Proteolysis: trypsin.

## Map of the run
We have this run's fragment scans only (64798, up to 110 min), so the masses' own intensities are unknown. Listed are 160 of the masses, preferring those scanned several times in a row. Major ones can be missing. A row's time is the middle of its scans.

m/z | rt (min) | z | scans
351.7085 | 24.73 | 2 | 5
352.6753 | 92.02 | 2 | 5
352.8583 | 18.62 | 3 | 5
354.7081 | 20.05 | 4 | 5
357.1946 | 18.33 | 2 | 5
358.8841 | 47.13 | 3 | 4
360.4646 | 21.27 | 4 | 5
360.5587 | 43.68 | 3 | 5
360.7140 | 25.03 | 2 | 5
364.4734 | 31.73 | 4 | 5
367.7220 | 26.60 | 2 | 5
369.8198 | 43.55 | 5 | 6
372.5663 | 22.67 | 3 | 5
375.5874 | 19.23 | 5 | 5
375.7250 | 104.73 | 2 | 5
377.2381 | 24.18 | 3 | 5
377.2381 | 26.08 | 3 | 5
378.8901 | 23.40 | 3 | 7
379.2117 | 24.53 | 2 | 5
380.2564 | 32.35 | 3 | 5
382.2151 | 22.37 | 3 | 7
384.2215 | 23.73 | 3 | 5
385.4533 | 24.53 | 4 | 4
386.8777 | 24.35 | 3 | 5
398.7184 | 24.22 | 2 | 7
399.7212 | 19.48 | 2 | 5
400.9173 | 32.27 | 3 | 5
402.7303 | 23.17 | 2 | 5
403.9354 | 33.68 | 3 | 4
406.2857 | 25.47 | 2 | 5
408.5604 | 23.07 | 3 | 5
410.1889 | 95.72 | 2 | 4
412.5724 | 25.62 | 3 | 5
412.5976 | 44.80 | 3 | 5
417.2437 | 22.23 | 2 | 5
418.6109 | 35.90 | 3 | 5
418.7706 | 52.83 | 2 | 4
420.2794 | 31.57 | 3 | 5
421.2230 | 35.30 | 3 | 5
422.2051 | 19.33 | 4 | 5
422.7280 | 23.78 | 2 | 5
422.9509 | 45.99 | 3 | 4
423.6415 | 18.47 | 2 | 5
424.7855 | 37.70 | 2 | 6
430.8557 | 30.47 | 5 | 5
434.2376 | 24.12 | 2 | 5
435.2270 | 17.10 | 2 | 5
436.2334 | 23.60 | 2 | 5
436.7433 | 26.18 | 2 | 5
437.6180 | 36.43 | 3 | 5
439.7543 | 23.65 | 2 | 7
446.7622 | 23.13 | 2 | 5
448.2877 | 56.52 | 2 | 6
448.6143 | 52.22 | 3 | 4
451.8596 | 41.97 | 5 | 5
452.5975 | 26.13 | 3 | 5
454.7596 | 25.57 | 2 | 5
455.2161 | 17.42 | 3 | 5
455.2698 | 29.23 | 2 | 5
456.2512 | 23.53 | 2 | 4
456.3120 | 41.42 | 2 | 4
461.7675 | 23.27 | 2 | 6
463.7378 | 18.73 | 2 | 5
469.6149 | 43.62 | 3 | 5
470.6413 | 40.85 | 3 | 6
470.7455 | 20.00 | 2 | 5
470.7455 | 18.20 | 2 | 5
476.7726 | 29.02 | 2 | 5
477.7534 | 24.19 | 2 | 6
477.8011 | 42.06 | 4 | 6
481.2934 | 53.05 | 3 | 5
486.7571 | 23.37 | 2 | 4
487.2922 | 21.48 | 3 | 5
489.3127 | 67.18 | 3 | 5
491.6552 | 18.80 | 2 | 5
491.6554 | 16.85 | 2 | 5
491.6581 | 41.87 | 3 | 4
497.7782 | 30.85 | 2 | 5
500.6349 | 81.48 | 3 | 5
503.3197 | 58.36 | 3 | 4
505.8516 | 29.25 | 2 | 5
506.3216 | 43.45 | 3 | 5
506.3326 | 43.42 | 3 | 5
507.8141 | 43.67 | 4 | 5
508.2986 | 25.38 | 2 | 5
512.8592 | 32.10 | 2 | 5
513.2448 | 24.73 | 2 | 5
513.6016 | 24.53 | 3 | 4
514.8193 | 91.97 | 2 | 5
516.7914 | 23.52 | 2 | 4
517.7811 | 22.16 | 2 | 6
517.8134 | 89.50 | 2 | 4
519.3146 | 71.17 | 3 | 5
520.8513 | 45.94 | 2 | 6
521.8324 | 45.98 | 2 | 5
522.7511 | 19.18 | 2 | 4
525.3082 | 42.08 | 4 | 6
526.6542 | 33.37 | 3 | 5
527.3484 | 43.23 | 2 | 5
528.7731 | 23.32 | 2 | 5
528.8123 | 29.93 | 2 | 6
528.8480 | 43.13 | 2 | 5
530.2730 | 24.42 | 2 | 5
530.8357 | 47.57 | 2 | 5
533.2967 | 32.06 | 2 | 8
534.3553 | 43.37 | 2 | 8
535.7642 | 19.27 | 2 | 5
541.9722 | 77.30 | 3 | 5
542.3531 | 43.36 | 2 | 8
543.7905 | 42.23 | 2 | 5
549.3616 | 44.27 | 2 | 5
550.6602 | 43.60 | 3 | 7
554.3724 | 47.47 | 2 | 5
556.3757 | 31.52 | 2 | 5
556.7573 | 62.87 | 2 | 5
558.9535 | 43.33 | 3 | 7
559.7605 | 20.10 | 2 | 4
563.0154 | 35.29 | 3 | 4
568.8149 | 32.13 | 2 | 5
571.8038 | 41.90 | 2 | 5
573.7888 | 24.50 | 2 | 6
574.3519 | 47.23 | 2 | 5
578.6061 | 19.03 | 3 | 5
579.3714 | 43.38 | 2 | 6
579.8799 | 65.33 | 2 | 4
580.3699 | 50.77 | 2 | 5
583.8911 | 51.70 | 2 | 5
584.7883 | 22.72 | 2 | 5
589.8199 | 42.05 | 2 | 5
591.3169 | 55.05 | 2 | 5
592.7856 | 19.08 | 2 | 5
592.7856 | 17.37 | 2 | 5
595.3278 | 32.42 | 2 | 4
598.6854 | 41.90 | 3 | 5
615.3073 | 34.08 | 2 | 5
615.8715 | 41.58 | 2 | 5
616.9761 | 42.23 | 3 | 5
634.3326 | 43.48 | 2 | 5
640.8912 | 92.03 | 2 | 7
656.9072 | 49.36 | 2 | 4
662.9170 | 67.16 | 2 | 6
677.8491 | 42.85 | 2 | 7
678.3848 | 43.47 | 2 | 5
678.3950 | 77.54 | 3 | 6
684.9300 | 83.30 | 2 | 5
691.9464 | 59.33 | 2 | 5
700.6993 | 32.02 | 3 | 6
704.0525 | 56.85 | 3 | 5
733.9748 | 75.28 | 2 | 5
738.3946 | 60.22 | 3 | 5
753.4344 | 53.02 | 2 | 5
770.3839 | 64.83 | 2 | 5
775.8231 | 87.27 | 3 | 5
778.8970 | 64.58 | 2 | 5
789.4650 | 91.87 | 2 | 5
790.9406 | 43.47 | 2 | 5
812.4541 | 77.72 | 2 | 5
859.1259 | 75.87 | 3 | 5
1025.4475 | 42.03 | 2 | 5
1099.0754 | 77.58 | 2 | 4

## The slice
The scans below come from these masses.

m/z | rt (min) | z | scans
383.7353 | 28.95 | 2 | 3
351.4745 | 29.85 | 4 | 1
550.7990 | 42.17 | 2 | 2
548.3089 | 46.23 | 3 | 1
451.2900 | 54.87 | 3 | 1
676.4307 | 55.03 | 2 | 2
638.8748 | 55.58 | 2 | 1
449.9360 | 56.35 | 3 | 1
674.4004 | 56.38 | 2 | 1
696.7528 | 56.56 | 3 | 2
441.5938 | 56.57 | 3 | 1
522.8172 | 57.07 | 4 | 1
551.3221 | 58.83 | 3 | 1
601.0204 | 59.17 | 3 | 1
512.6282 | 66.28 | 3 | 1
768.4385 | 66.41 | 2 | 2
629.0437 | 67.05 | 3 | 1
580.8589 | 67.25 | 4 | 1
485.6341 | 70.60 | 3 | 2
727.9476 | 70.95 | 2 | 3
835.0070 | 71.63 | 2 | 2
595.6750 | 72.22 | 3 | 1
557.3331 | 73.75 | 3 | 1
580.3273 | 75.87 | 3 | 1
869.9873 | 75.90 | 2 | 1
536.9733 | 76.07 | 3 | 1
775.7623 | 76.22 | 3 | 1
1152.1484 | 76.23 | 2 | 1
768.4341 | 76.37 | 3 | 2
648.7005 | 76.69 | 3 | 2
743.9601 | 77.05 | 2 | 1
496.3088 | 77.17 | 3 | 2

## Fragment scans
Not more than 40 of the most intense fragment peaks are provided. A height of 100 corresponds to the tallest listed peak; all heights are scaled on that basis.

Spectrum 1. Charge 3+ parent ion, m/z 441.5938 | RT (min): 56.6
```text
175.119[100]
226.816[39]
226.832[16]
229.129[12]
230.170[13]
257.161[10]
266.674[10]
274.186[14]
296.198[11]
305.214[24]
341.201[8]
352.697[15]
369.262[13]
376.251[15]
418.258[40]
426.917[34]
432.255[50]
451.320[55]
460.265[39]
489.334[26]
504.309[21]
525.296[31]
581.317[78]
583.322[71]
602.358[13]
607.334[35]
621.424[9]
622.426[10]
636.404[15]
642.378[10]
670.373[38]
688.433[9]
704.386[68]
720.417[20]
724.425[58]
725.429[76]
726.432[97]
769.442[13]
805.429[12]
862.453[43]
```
Assignments: y1 +R at 175.119, y2 +V at 274.186, y3 +W at 460.265, y4 +F at 607.334, y5 +P at 704.386, y5^2+ at 352.697, y6 +T at 805.429, y7 +G at 862.453, b5^2+ at 432.255, b6^2+ +W at 525.296, y2-17 at 257.161, b3-17 at 602.358, whole tag at 305.214
Peptide call: [TMTpro]-RGTPFWVR
How sure: 99%

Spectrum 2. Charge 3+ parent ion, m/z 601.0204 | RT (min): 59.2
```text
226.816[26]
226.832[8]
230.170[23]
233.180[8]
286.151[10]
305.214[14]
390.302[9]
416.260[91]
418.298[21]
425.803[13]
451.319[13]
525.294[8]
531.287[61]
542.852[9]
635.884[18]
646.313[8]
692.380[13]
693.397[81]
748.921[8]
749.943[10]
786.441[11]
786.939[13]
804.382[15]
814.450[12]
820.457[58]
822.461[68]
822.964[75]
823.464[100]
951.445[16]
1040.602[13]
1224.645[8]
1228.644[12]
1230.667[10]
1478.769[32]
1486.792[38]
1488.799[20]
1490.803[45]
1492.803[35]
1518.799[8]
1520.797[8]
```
Assignments: y3 +IQR at 416.260, y4 +D at 531.287, y5 +D at 646.313, y7 +SA at 804.382, y8 +F at 951.445, y9^2+ +K[TMTpro] at 692.380, b1 +[TMTpro]-I at 418.298, b2^2+ +K[TMTpro] at 425.803, b4^2+ +FS at 542.852, b6^2+ +AD at 635.884, b7^2+ +D at 693.397, b8^2+ +I at 749.943, y2-17 at 286.151, a1 at 390.302, whole tag at 305.214
Peptide call: [TMTpro]-IK[TMTpro]FSADDIQR
How sure: 99%

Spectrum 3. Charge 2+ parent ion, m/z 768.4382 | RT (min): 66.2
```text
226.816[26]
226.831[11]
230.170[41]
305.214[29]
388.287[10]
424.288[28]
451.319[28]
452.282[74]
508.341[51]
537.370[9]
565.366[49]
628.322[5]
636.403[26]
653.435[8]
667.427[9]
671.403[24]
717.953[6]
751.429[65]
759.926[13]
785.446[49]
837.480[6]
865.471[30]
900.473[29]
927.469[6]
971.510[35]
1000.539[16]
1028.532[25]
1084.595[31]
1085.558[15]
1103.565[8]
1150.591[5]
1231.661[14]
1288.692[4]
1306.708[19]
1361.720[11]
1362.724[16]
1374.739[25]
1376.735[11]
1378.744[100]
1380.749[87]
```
Assignments: y1 +K[TMTpro] at 451.319, y2 +G at 508.341, y3 +Y at 671.403, y4 +N at 785.446, y5 +D at 900.473, y6 +A at 971.510, y7 +L at 1084.595, b1 +[TMTpro]-F at 452.282, b2 +L at 565.366, b3 +A at 636.403, b4 +D at 751.429, b5 +N at 865.471, b6 +Y at 1028.532, b7 +G at 1085.558, a1 at 424.288, a2 at 537.370, a5 at 837.480, a6 at 1000.539, precursor-17^2+ at 759.926, whole tag at 305.214
Peptide call: [TMTpro]-FLADNYGK[TMTpro]
How sure: 99%

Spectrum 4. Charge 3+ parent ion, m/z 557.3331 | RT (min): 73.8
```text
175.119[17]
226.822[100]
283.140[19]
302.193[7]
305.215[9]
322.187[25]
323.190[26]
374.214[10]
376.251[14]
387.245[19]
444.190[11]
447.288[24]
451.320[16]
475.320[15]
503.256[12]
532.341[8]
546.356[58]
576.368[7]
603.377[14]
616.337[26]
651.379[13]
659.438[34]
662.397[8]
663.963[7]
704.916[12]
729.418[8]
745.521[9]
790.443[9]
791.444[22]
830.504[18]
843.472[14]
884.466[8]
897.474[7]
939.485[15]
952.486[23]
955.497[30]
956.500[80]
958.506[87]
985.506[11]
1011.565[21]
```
Assignments: y1 +R at 175.119, y3 +AQ at 374.214, y4 +Q[Deamidated] at 503.256, y5 +I at 616.337, y6 +L at 729.418, y7 +N at 843.472, y9 +PA at 1011.565, b1 +[TMTpro]-A at 376.251, b2 +A at 447.288, b3 +V at 546.356, b4 +L at 659.438, y8-17 at 897.474, internal PAN at 283.140, whole tag at 305.215
Peptide call: [TMTpro]-AAVLPANLIQ[Deamidated]AQR
How sure: 90%
Next best: [TMTpro]-AAVLPANLIQAQ[Deamidated]R (prob. 5%)
Positional isomers that this scan does not fully resolve.

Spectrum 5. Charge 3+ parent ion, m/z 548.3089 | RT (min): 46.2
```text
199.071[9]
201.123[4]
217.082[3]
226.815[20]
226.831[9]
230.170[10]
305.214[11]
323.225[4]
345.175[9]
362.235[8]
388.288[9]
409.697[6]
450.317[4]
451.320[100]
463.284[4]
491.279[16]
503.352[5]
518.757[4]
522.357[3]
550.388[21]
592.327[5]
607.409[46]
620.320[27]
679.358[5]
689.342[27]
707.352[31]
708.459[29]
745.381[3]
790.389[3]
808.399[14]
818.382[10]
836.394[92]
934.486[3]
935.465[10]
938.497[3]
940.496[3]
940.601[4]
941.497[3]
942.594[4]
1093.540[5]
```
Assignments: y1 +K[TMTpro] at 451.320, y2 +V at 550.388, y3 +G at 607.409, y4 +T at 708.459, b1 +[TMTpro]-G at 362.235, b2 +Q[Deamidated] at 491.279, b3 +E at 620.320, b4 +S at 707.352, b5 +E at 836.394, b6 +V at 935.465, b8 +TG at 1093.540, b4-18 at 689.342, b5-18 at 818.382, a2 at 463.284, a3 at 592.327, a4 at 679.358, a5 at 808.399, internal ES-18 at 199.071, internal VT at 201.123, internal ES at 217.082, whole tag at 305.214
Peptide call: [TMTpro]-GQ[Deamidated]ESEVTGVK[TMTpro]
How sure: 99%

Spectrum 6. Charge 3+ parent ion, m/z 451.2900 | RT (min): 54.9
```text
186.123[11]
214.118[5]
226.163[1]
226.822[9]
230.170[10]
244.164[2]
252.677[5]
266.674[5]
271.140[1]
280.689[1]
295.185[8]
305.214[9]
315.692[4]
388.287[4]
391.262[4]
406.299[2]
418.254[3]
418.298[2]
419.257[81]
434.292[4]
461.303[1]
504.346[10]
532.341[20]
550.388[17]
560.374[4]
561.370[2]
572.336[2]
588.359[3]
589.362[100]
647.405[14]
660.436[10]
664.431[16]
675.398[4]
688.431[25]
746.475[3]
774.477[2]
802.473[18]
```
Assignments: y1^2+ +K[TMTpro] at 226.163, y2 +V at 550.388, y3 +N at 664.431, b1 +[TMTpro]-N at 419.257, b2 +I at 532.341, b3 +G at 589.362, b4 +V at 688.431, b5 +N at 802.473, y1-17 at 434.292, y3-17 at 647.405, y4-17 at 746.475, b3-17 at 572.336, a1 at 391.262, a2 at 504.346, a3 at 561.370, a4 at 660.436, a5 at 774.477, internal VN-28 at 186.123, internal VN at 214.118, internal GVN at 271.140, whole tag at 305.214
Peptide call: [TMTpro]-NIGVNVK[TMTpro]
How sure: 99%

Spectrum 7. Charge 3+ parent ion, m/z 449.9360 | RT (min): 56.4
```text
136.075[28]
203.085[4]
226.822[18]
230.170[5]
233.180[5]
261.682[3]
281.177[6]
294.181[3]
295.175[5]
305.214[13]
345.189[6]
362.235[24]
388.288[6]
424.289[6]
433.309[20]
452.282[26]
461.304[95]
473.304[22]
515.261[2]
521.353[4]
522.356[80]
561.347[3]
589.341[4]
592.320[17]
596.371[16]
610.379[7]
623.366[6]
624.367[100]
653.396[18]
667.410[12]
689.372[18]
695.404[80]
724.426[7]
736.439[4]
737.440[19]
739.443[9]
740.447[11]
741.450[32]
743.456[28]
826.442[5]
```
Assignments: y2 +AK[TMTpro] at 522.356, y2^2+ at 261.682, y3 +M at 653.396, y4 +A at 724.426, b1 +[TMTpro]-G at 362.235, b2 +V at 461.304, b3 +Y at 624.367, b4 +A at 695.404, b5 +M at 826.442, a2 at 433.309, a3 at 596.371, a4 at 667.410, internal AM at 203.085, imm(Y) at 136.075, whole tag at 305.214
Peptide call: [TMTpro]-GVYAMAK[TMTpro]
How sure: 99%

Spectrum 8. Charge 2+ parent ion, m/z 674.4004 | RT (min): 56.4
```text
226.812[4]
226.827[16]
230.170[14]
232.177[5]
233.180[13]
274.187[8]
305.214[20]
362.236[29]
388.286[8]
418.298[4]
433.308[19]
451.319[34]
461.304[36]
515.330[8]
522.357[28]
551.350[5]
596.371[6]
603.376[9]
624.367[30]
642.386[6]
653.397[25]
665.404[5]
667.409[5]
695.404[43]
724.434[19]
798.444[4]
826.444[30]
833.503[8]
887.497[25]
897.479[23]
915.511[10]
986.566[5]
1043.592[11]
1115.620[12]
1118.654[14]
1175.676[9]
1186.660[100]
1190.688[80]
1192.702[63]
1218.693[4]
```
Same neutral mass as scan 7, in a different charge state and at about the same time. Recurring here: that scan's b1, b2, b3, b4, b5, y2, y3 and y4.
Assignments: y1 +K[TMTpro] at 451.319, y2 +A at 522.357, y3 +M at 653.397, y4 +A at 724.434, y5 +Y at 887.497, y6 +V at 986.566, b1 +[TMTpro]-G at 362.236, b2 +V at 461.304, b3 +Y at 624.367, b4 +A at 695.404, b5 +M at 826.444, b6 +A at 897.479, a2 at 433.308, a3 at 596.371, a4 at 667.409, a5 at 798.444, whole tag at 305.214
Peptide call: [TMTpro]-GVYAMAK[TMTpro]
How sure: 99%

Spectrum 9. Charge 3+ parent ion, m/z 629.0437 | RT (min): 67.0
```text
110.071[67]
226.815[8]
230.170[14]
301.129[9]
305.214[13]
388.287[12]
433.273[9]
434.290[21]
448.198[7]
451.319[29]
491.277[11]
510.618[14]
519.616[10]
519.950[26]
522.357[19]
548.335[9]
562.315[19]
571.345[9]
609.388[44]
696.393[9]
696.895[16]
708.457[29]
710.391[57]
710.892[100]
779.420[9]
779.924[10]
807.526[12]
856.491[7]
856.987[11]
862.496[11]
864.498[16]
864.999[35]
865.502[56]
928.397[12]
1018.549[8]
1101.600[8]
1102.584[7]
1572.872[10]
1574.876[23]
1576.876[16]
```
Assignments: y4^2+ at 434.290, b1 +[TMTpro]-Q at 433.273, b7 at 1018.549, whole tag at 305.214
Peptide call: [TMTpro]-QALNATDFLK[TMTpro]R
How sure: 60%
Likely also present: [TMTpro]-GEAFK[TMTpro]DYHFVVSAK[TMTpro] (4+, m/z 628.36): y1 at 451.319, b2 at 491.277, y2 at 522.357, b3 at 562.315, y3 at 609.388, y4 at 708.457, y5 at 807.526

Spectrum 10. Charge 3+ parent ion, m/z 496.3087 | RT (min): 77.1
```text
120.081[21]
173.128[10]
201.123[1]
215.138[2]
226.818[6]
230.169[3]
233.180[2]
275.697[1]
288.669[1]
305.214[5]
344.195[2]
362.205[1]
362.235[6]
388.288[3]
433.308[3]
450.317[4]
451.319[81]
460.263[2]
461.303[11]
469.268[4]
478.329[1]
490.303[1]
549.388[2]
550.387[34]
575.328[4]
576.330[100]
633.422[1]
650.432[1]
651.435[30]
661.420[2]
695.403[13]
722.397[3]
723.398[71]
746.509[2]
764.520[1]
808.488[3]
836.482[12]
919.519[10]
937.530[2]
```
Assignments: y1 +K[TMTpro] at 451.319, y2 +V at 550.387, y2^2+ at 275.697, y3 +T at 651.435, y4 +L at 764.520, b1 +[TMTpro]-G at 362.235, b2 +V at 461.303, b3 +D at 576.330, b4 +F at 723.398, b5 +L at 836.482, b6 +T at 937.530, y3-18 at 633.422, y4-18 at 746.509, b6-18 at 919.519, a2 at 433.308, a4 at 695.403, a5 at 808.488, precursor-18^3+ at 490.303, internal TV-28 at 173.128, internal TV at 201.123, internal LT at 215.138, internal FLT-18 at 344.195, internal FLT at 362.205, imm(F) at 120.081, whole tag at 305.214
Peptide call: [TMTpro]-GVDFLTVK[TMTpro]
How sure: 99%

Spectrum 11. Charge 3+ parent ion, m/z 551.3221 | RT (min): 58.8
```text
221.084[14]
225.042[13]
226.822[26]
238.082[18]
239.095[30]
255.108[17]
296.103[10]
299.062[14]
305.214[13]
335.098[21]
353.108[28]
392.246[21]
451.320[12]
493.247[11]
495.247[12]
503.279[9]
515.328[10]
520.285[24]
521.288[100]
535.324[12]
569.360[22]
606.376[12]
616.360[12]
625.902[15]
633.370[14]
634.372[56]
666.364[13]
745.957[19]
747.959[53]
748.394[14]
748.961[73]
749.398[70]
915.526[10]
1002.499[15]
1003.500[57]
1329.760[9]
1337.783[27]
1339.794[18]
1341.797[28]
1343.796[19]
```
Assignments: y1 +K[TMTpro] at 451.320, b2 +[TMTpro]-VM at 535.324, b3 +M at 666.364, b6^2+ +HGE at 495.247, whole tag at 305.214
Peptide call: [TMTpro]-VMMHGEVLK[TMTpro]
How sure: 90%

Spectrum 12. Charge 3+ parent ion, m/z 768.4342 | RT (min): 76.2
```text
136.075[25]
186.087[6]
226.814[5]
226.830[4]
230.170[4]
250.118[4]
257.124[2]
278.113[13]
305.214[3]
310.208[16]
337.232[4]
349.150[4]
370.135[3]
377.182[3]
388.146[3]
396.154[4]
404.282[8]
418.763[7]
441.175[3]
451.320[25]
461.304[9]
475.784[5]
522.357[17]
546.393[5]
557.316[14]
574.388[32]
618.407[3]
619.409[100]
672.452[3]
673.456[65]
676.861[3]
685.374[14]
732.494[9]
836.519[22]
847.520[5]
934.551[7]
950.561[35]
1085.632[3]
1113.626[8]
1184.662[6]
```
Assignments: y1 +K[TMTpro] at 451.320, y2 +A at 522.357, y3 +P at 619.409, y3^2+ at 310.208, y4 +L at 732.494, y5 +D at 847.520, y6 +S at 934.551, b1 +[TMTpro]-V at 404.282, b2 +G at 461.304, b3 +I at 574.388, b4 +V at 673.456, b5 +Y at 836.519, b6 +N at 950.561, b7 +Y at 1113.626, b8 +A at 1184.662, a3 at 546.393, a7 at 1085.632, internal AN at 186.087, internal YN-28 at 250.118, internal ANA at 257.124, internal YN at 278.113, internal NYA at 349.150, internal VYN at 377.182, internal NASD at 388.146, internal YNY at 441.175, imm(Y) at 136.075, whole tag at 305.214
Peptide call: [TMTpro]-VGIVYNYANASDLPAK[TMTpro]
How sure: 99%

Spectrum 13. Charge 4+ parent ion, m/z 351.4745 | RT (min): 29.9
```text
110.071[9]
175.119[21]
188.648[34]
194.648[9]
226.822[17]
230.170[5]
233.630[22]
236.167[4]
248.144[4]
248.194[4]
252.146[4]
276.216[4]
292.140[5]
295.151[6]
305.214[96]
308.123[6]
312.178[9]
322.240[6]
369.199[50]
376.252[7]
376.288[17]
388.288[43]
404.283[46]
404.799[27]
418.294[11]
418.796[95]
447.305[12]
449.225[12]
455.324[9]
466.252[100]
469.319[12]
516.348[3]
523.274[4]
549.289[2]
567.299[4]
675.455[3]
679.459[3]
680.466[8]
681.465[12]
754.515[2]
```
Assignments: y1 +R at 175.119, y2 +H at 312.178, y3 +G at 369.199, y4 +P at 466.252, y4^2+ at 233.630, y5 +T at 567.299, b1 +[TMTpro]-V at 404.283, b2^2+ +K[TMTpro] at 418.796, b3^2+ +T at 469.319, y2-17 at 295.151, y4-17 at 449.225, y5-18 at 549.289, a1 at 376.288, internal PGH at 292.140, imm(H) at 110.071, whole tag at 305.214
Peptide call: [TMTpro]-VK[TMTpro]TPGHR
How sure: 99%

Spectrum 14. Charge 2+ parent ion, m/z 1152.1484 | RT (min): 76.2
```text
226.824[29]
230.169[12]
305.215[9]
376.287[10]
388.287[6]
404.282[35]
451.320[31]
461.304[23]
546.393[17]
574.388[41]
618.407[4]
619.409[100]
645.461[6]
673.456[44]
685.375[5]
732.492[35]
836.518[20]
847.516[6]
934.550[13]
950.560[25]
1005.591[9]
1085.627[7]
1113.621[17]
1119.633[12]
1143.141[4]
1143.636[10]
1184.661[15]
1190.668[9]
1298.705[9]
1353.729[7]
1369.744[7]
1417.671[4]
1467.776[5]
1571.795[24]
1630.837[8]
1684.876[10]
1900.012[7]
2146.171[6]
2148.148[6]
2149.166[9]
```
The same neutral mass as scan 12, in a different charge state and at about the same time. Shared peaks include scan 12's b6, b7, b8, y1, y3, y4, y5 and y6.
Assignments: y1 +K[TMTpro] at 451.320, y3 +PA at 619.409, y4 +L at 732.492, y5 +D at 847.516, y6 +S at 934.550, y7 +A at 1005.591, y8 +N at 1119.633, y9 +A at 1190.668, y10 +Y at 1353.729, y11 +N at 1467.776, y12 +Y at 1630.837, y15 +GIV at 1900.012, b1 +[TMTpro]-V at 404.282, b2 +G at 461.304, b3 +I at 574.388, b4 +V at 673.456, b5 +Y at 836.518, b6 +N at 950.560, b7 +Y at 1113.621, b8 +A at 1184.661, b9 +N at 1298.705, b10 +A at 1369.744, b12 +SD at 1571.795, b13 +L at 1684.876, a1 at 376.287, a3 at 546.393, a4 at 645.461, a7 at 1085.627, precursor-18^2+ at 1143.141, precursor-17^2+ at 1143.636, whole tag at 305.215
Peptide call: [TMTpro]-VGIVYNYANASDLPAK[TMTpro]
How sure: 99%

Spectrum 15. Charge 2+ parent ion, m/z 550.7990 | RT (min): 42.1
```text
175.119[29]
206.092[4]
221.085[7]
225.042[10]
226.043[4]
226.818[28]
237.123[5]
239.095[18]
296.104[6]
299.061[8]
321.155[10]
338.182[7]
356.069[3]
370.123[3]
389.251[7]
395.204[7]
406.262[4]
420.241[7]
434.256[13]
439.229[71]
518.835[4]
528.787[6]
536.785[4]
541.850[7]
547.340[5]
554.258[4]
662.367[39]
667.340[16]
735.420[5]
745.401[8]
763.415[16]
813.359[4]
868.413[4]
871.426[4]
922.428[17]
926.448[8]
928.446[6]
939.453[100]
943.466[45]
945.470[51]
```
Assignments: -
Peptide call: none found

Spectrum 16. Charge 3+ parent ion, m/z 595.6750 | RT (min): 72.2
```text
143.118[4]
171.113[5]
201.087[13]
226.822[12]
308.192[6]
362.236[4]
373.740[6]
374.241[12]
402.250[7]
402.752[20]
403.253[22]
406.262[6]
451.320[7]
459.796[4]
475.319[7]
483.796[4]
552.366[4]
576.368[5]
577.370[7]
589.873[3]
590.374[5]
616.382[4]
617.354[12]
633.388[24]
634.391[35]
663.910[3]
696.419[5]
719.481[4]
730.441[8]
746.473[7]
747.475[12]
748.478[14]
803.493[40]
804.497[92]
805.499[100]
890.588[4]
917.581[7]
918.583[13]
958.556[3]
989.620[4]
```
Assignments: y1 +K[TMTpro] at 451.320, y2 +T at 552.366, y4 +GS at 696.419, b1 +[TMTpro]-T at 406.262, b3 +PN at 617.354, b4 +L at 730.441, b6 +LD at 958.556, a2 at 475.319
Peptide call: [TMTpro]-TPNLLDMGSTK[TMTpro]
How sure: 90%

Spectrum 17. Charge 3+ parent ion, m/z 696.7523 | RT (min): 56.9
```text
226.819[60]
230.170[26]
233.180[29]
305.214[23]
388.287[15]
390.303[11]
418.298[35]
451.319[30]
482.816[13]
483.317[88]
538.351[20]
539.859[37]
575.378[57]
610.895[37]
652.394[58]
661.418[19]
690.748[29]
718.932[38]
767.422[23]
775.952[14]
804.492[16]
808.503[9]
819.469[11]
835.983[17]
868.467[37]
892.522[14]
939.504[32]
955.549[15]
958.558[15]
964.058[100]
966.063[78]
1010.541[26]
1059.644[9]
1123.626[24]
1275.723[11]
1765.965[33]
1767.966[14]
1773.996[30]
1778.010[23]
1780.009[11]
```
Assignments: y1 +K[TMTpro] at 451.319, y2 +S at 538.351, y3 +N at 652.394, y4 +D at 767.422, y5 +T at 868.467, y6 +A at 939.504, y7 +A at 1010.541, y8 +L at 1123.626, y10^2+ +K[TMTpro]D at 835.983, b1 +[TMTpro]-I at 418.298, b3^2+ +K[TMTpro]D at 483.317, b4^2+ +L at 539.859, b5^2+ +A at 575.378, b6^2+ +A at 610.895, b7^2+ +T at 661.418, b8^2+ +D at 718.932, b9^2+ +N at 775.952, b10^2+ +S at 819.469, a1 at 390.303, precursor-18^3+ at 690.748, whole tag at 305.214
Peptide call: [TMTpro]-IK[TMTpro]DLAATDNSK[TMTpro]
How sure: 99%

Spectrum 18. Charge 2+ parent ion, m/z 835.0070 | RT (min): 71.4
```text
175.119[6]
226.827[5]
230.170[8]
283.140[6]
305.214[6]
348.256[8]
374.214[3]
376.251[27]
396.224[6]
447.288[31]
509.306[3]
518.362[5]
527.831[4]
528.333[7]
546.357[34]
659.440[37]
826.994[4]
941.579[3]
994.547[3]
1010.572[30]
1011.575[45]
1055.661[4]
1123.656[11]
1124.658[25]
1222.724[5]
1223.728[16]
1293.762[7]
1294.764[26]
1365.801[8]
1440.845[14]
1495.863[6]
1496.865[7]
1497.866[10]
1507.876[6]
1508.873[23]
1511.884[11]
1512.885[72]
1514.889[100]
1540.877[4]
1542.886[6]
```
Compared with scan 4, the neutral mass is about 0.98 Da lighter. Recurring here: that scan's b1, b2, b3, b4, y1 and y3. Moved by the same mass: scan 4's y9 to 1010.572.
Assignments: y1 +R at 175.119, y3 +AQ at 374.214, y9 at 1010.572, y10 +L at 1123.656, y11 +V at 1222.724, y12 +A at 1293.762, b1 +[TMTpro]-A at 376.251, b2 +A at 447.288, b3 +V at 546.357, b4 +L at 659.440, b7 +PAN at 941.579, a1 at 348.256, a3 at 518.362, internal PAN at 283.140, internal LPAN at 396.224, internal PANLI at 509.306, whole tag at 305.214
Peptide call: [TMTpro]-AAVLPANLIQAQR
How sure: 99%

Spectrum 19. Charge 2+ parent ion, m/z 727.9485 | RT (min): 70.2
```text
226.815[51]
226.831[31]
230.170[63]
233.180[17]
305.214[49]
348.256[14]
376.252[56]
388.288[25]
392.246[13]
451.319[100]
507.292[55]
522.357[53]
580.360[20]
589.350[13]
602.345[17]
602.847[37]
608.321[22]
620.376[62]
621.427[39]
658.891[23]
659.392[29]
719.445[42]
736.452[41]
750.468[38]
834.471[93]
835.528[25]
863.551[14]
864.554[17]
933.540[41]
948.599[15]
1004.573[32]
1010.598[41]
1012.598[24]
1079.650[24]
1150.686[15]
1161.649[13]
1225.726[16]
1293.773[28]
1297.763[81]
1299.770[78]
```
Assignments: y1 +K[TMTpro] at 451.319, y2 +A at 522.357, y3 +V at 621.427, y4 +D at 736.452, y5 +V at 835.528, y6 +L at 948.599, y7 +M at 1079.650, b1 +[TMTpro]-A at 376.252, b2 +M at 507.292, b3 +L at 620.376, b4 +V at 719.445, b5 +D at 834.471, b6 +V at 933.540, b7 +A at 1004.573, a1 at 348.256, whole tag at 305.214
Peptide call: [TMTpro]-AMLVDVAK[TMTpro]
How sure: 99%

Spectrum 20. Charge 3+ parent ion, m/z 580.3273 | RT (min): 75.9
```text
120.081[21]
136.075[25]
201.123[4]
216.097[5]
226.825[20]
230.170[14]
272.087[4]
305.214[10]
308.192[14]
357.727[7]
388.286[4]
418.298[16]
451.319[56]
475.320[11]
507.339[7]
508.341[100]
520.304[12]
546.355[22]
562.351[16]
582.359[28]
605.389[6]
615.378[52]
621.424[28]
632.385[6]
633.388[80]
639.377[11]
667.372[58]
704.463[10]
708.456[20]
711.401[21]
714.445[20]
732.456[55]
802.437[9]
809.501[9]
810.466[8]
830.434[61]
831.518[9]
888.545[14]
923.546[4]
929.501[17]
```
Assignments: y1 +K[TMTpro] at 451.319, y2 +M at 582.359, y3 +E at 711.401, y4 +V at 810.466, b3 +[TMTpro]-ASG at 520.304, b4 +F at 667.372, b5 +Y at 830.434, b6 +V at 929.501, a4 at 639.377, a5 at 802.437, imm(F) at 120.081, imm(Y) at 136.075, whole tag at 305.214
Peptide call: [TMTpro]-ASGFYVVEMK[TMTpro]
How sure: 99%
Likely also present: [TMTpro]-LGASVVGFSDSANTSLGK[TMTpro] (4+, m/z 580.33): b2 at 475.320, y2 at 508.341, b3 at 546.355, y3 at 621.424, b4 at 633.388, y4 at 708.456, b5 at 732.456, y5 at 809.501, b7 at 888.545, y6 at 923.546

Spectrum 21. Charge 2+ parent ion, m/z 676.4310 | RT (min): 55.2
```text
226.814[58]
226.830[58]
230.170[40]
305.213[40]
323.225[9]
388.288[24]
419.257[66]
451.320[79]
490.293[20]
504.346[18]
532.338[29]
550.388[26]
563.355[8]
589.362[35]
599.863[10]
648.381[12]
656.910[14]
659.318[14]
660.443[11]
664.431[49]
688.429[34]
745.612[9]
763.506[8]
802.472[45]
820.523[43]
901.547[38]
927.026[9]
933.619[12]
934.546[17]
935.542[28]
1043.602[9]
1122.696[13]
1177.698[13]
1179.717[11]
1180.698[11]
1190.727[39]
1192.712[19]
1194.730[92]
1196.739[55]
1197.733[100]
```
The same neutral mass as scan 6, in a different charge state and at about the same time. The peaks in common include scan 6's b1, b2, b3, b4, b5, y2 and y3.
Assignments: y1 +K[TMTpro] at 451.320, y2 +V at 550.388, y3 +N at 664.431, y4 +V at 763.506, y5 +G at 820.523, b1 +[TMTpro]-N at 419.257, b2 +I at 532.338, b3 +G at 589.362, b4 +V at 688.429, b5 +N at 802.472, b6 +V at 901.547, a2 at 504.346, whole tag at 305.213
Peptide call: [TMTpro]-NIGVNVK[TMTpro]
How sure: 99%

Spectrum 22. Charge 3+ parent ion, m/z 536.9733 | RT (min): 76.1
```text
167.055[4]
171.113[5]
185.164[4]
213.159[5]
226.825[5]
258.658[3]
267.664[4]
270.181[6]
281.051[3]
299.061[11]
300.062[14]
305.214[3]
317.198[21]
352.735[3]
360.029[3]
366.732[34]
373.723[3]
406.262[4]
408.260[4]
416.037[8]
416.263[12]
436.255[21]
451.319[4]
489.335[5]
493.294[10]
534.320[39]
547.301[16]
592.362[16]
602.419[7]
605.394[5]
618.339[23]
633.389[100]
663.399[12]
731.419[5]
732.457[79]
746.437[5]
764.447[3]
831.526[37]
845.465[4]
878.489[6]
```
Assignments: y4 at 416.263, y5 +M at 547.301, y6 +A at 618.339, y7 +L at 731.419, y8 +N at 845.465, b2 +[TMTpro]-ST at 493.294, b3 +V at 592.362, b4 +A at 663.399, b5 +T at 764.447, b6 +N at 878.489, b5-18 at 746.437, whole tag at 305.214
Peptide call: [TMTpro]-STVATNLAMALGR
How sure: 99%

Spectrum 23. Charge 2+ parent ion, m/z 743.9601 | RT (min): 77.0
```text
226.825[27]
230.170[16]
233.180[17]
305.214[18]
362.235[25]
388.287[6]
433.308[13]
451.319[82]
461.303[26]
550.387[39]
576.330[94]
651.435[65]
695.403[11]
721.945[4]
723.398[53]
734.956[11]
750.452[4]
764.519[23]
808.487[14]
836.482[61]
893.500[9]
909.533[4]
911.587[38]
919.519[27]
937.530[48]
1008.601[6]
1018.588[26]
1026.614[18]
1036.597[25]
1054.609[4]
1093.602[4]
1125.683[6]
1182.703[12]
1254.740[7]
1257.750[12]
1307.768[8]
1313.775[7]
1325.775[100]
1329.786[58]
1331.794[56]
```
The same neutral mass as scan 10, in a different charge state and at about the same time. Shared peaks include that scan's b3, b4, b5, b6, y1, y2, y3 and y4.
Assignments: y1 +K[TMTpro] at 451.319, y2 +V at 550.387, y3 +T at 651.435, y4 +L at 764.519, y5 +F at 911.587, y6 +D at 1026.614, y7 +V at 1125.683, b1 +[TMTpro]-G at 362.235, b2 +V at 461.303, b3 +D at 576.330, b4 +F at 723.398, b5 +L at 836.482, b6 +T at 937.530, b7 +V at 1036.597, y6-18 at 1008.601, b6-18 at 919.519, b7-18 at 1018.588, a2 at 433.308, a4 at 695.403, a5 at 808.487, a6 at 909.533, precursor-18^2+ at 734.956, whole tag at 305.214
Peptide call: [TMTpro]-GVDFLTVK[TMTpro]
How sure: 99%

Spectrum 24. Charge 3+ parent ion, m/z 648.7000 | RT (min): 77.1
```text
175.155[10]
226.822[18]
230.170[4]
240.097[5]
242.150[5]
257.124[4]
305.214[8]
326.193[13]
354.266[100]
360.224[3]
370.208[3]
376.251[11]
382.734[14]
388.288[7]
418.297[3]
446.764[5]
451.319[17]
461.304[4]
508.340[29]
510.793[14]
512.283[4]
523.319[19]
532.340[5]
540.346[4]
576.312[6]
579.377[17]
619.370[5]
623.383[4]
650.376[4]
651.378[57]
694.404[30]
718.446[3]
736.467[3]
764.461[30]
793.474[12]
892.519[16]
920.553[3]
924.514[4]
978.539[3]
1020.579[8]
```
Assignments: y1 +K[TMTpro] at 451.319, y2 +G at 508.340, y3 +A at 579.377, y4 +D at 694.404, y5 +V at 793.474, y6 +M at 924.514, b1 +[TMTpro]-A at 376.251, b2 +F at 523.319, b3 +Q at 651.378, b4 +L at 764.461, b5 +Q at 892.519, b6 +Q at 1020.579, a3 at 623.383, a4 at 736.467, internal QL at 242.150, internal QQ at 257.124, internal QLQ at 370.208, whole tag at 305.214
Peptide call: [TMTpro]-AFQLQQMVDAGK[TMTpro]
How sure: 99%

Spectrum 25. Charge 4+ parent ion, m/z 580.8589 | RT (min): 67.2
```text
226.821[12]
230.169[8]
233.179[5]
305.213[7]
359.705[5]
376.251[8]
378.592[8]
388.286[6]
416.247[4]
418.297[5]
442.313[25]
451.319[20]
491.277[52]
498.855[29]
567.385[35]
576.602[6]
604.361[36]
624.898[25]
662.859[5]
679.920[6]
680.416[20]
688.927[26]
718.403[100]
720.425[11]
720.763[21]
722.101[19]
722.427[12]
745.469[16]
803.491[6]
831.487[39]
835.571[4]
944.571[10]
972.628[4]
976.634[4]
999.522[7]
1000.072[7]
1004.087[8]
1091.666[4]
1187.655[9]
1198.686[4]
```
Assignments: y1 +K[TMTpro] at 451.319, y2^2+ +K[TMTpro] at 442.313, y3^2+ +L at 498.855, y4^2+ +H at 567.385, y4^3+ at 378.592, y5^2+ +D at 624.898, y6^2+ +Q at 688.927, y7^2+ +L at 745.469, b1 +[TMTpro]-A at 376.251, b2 +D at 491.277, b3 +I at 604.361, b4 +N at 718.403, b5 +L at 831.487, b6 +L at 944.571, b8 +QD at 1187.655, b9^2+ +H at 662.859, y6-18^2+ at 679.920, y6-17^2+ at 680.416, a5 at 803.491, precursor-17^4+ at 576.602, whole tag at 305.213
Peptide call: [TMTpro]-ADINLLQDHLK[TMTpro]K[TMTpro]
How sure: 99%

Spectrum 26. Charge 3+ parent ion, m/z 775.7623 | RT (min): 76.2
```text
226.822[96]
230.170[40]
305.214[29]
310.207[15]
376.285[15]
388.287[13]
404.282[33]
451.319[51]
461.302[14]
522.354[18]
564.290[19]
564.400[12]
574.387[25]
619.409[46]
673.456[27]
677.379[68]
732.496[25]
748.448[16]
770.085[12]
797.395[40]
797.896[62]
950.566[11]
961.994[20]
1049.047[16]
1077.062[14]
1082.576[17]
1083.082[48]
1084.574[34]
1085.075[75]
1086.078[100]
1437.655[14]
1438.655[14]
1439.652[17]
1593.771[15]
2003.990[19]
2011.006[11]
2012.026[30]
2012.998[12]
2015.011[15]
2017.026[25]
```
Relative to scan 14, the neutral mass is about 21.98 Da heavier. The peaks in common include that scan's b1, b2, b3, b4, b6, y1, y3 and y4. Moved by the same mass: scan 14's b12 to 1593.771.
Assignments: y1 +K[TMTpro] at 451.319, y2 +A at 522.354, y3 +P at 619.409, y3^2+ at 310.207, y4 +L at 732.496, b1 +[TMTpro]-V at 404.282, b2 +G at 461.302, b3 +I at 574.387, b4 +V at 673.456, b6 +YN at 950.566, b12 at 1593.771, a1 at 376.285, precursor-17^3+ at 770.085, whole tag at 305.214
Peptide call: [TMTpro]-VGIVYNYANASDLPAK[TMTpro] with a sodium ion in place of a proton (+21.982 Da) (unlocalised)
How sure: 90%

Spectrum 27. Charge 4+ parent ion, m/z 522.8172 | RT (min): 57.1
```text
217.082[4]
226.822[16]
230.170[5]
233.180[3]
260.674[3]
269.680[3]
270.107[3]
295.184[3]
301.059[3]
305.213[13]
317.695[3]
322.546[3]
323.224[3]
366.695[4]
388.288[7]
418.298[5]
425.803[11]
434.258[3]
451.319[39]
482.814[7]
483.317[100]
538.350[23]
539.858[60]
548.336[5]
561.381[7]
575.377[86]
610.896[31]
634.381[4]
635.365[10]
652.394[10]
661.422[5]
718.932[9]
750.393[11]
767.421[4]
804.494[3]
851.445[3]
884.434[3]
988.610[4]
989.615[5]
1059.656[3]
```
Same neutral mass as scan 17, at another charge and at about the same time. Recurring here: that scan's b5^2+, b6^2+, b7^2+, b8^2+, y1, y2, y3 and y4.
Assignments: y1 +K[TMTpro] at 451.319, y2 +S at 538.350, y2^2+ at 269.680, y3 +N at 652.394, y4 +D at 767.421, b1 +[TMTpro]-I at 418.298, b2^2+ +K[TMTpro] at 425.803, b3^2+ +D at 483.317, b4^2+ +L at 539.858, b5^2+ +A at 575.377, b6^2+ +A at 610.896, b7^2+ +T at 661.422, b8^2+ +D at 718.932, y2-18^2+ at 260.674, y3-18 at 634.381, y3-17 at 635.365, y3-18^2+ at 317.695, y4-17 at 750.393, y5-17 at 851.445, internal TD at 217.082, internal K[TMTpro]D at 548.336, whole tag at 305.213
Peptide call: [TMTpro]-IK[TMTpro]DLAATDNSK[TMTpro]
How sure: 99%

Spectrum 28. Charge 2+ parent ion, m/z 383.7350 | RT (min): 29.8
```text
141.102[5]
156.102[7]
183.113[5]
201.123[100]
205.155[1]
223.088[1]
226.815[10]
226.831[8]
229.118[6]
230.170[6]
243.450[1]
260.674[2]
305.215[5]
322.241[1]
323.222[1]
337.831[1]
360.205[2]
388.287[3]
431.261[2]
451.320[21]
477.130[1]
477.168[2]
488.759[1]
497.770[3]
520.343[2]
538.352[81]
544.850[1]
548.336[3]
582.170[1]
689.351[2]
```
Assignments: -
Peptide call: not identified

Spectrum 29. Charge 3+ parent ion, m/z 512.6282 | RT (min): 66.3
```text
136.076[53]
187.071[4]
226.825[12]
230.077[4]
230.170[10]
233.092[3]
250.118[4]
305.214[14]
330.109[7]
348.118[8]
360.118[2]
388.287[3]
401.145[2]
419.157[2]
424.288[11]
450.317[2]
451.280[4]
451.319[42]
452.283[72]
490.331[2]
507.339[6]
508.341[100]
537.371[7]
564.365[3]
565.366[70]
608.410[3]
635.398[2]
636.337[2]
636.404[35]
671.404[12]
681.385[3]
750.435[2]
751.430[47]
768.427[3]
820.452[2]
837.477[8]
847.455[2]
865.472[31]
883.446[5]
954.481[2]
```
Same neutral mass as scan 3, in a different charge state and at about the same time. The peaks in common include scan 3's b1, b2, b3, b4, b5, y1, y2 and y3.
Assignments: y1 +K[TMTpro] at 451.319, y2 +G at 508.341, y3 +Y at 671.404, b1 +[TMTpro]-F at 452.283, b2 +L at 565.366, b3 +A at 636.404, b4 +D at 751.430, b5 +N at 865.472, y2-18 at 490.331, y4-17 at 768.427, y5-17 at 883.446, y6-17 at 954.481, b5-18 at 847.455, a1 at 424.288, a2 at 537.371, a3 at 608.410, a5 at 837.477, internal AD at 187.071, internal DN at 230.077, imm(Y) at 136.076, whole tag at 305.214
Peptide call: [TMTpro]-FLADNYGK[TMTpro]
How sure: 99%

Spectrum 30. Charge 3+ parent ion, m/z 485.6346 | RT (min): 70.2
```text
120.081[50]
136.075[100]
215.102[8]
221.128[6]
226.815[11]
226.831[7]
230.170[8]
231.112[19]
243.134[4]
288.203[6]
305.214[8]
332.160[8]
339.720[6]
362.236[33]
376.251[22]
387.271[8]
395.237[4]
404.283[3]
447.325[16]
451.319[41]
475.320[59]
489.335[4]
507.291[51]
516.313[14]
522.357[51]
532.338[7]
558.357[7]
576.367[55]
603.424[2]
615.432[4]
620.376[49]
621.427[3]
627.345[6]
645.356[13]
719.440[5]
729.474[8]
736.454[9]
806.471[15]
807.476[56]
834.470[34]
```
The same neutral mass as scan 19, in a different charge state and at about the same time. Shared peaks include that scan's b2, b3, b4, b5, y1, y2, y3 and y4.
Assignments: y1 +K[TMTpro] at 451.319, y2 +A at 522.357, y3 +V at 621.427, y4 +D at 736.454, b1 +[TMTpro]-A at 376.251, b2 +M at 507.291, b3 +L at 620.376, b4 +V at 719.440, b5 +D at 834.470, a5 at 806.471, whole tag at 305.214
Peptide call: [TMTpro]-AMLVDVAK[TMTpro]
How sure: 99%

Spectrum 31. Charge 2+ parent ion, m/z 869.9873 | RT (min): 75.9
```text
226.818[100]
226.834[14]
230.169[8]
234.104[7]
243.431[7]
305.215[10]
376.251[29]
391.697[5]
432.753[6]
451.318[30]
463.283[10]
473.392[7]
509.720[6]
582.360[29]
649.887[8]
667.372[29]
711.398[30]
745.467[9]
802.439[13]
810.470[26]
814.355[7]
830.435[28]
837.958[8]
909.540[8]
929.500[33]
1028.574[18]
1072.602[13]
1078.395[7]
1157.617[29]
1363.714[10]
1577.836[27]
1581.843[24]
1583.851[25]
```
The same neutral mass as scan 20, in a different charge state and at about the same time. Shared peaks include scan 20's b4, b5, b6, y1, y2, y3 and y4.
Assignments: y1 +K[TMTpro] at 451.318, y2 +M at 582.360, y3 +E at 711.398, y4 +V at 810.470, y5 +V at 909.540, y6 +Y at 1072.602, y9 +SGF at 1363.714, b1 +[TMTpro]-A at 376.251, b2 +S at 463.283, b4 +GF at 667.372, b5 +Y at 830.435, b6 +V at 929.500, b7 +V at 1028.574, b8 +E at 1157.617, a5 at 802.439, whole tag at 305.215
Peptide call: [TMTpro]-ASGFYVVEMK[TMTpro]
How sure: 99%

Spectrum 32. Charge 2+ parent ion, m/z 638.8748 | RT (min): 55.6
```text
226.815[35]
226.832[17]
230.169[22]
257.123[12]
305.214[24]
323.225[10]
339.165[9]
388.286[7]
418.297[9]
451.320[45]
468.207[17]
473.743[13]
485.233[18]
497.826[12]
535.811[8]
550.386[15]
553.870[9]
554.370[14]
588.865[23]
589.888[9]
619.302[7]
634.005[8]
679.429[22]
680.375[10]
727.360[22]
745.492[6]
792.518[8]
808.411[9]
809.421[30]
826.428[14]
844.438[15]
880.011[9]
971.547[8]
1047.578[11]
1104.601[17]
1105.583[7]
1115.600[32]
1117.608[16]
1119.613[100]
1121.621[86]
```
Assignments: y1 +K[TMTpro] at 451.320, y2 +V at 550.386, y3 +E at 679.429, y4 +L at 792.518, b5 at 485.233, b7 +LE at 727.360, b8 +V at 826.428, b5-17 at 468.207, b8-18 at 808.411, whole tag at 305.214
Peptide call: [Acetyl]-AIGSNLEVK[TMTpro]
How sure: 99%

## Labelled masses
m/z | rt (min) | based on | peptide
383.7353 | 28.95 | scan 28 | unknown
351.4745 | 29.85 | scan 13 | [TMTpro]-VK[TMTpro]TPGHR
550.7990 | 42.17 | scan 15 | unknown
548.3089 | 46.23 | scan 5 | [TMTpro]-GQ[Deamidated]ESEVTGVK[TMTpro]
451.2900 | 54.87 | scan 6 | [TMTpro]-NIGVNVK[TMTpro]
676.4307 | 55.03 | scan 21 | [TMTpro]-NIGVNVK[TMTpro]
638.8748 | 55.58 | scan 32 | [Acetyl]-AIGSNLEVK[TMTpro]
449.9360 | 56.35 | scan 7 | [TMTpro]-GVYAMAK[TMTpro]
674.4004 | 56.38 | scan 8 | [TMTpro]-GVYAMAK[TMTpro]
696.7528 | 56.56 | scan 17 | [TMTpro]-IK[TMTpro]DLAATDNSK[TMTpro]
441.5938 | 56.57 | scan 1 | [TMTpro]-RGTPFWVR
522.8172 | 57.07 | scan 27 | [TMTpro]-IK[TMTpro]DLAATDNSK[TMTpro]
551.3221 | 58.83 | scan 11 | [TMTpro]-VMMHGEVLK[TMTpro]
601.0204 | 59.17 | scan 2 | [TMTpro]-IK[TMTpro]FSADDIQR
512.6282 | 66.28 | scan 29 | [TMTpro]-FLADNYGK[TMTpro]
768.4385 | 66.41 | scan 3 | [TMTpro]-FLADNYGK[TMTpro]
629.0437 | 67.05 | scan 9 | [TMTpro]-QALNATDFLK[TMTpro]R (uncertain)
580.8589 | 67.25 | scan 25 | [TMTpro]-ADINLLQDHLK[TMTpro]K[TMTpro]
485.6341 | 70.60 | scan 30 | [TMTpro]-AMLVDVAK[TMTpro]
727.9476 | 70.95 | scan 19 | [TMTpro]-AMLVDVAK[TMTpro]
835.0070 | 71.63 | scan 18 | [TMTpro]-AAVLPANLIQAQR
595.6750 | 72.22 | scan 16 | [TMTpro]-TPNLLDMGSTK[TMTpro]
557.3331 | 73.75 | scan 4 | [TMTpro]-AAVLPANLIQ[Deamidated]AQR (site uncertain)
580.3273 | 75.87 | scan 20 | [TMTpro]-ASGFYVVEMK[TMTpro]
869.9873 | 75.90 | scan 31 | [TMTpro]-ASGFYVVEMK[TMTpro]
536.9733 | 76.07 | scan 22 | [TMTpro]-STVATNLAMALGR
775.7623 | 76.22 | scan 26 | [TMTpro]-VGIVYNYANASDLPAK[TMTpro] with a sodium ion in place of a proton (+21.982 Da); the site is not settled
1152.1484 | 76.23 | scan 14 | [TMTpro]-VGIVYNYANASDLPAK[TMTpro]
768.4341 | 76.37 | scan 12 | [TMTpro]-VGIVYNYANASDLPAK[TMTpro]
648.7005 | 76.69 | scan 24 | [TMTpro]-AFQLQQMVDAGK[TMTpro]
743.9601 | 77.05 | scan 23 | [TMTpro]-GVDFLTVK[TMTpro]
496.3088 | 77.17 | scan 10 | [TMTpro]-GVDFLTVK[TMTpro]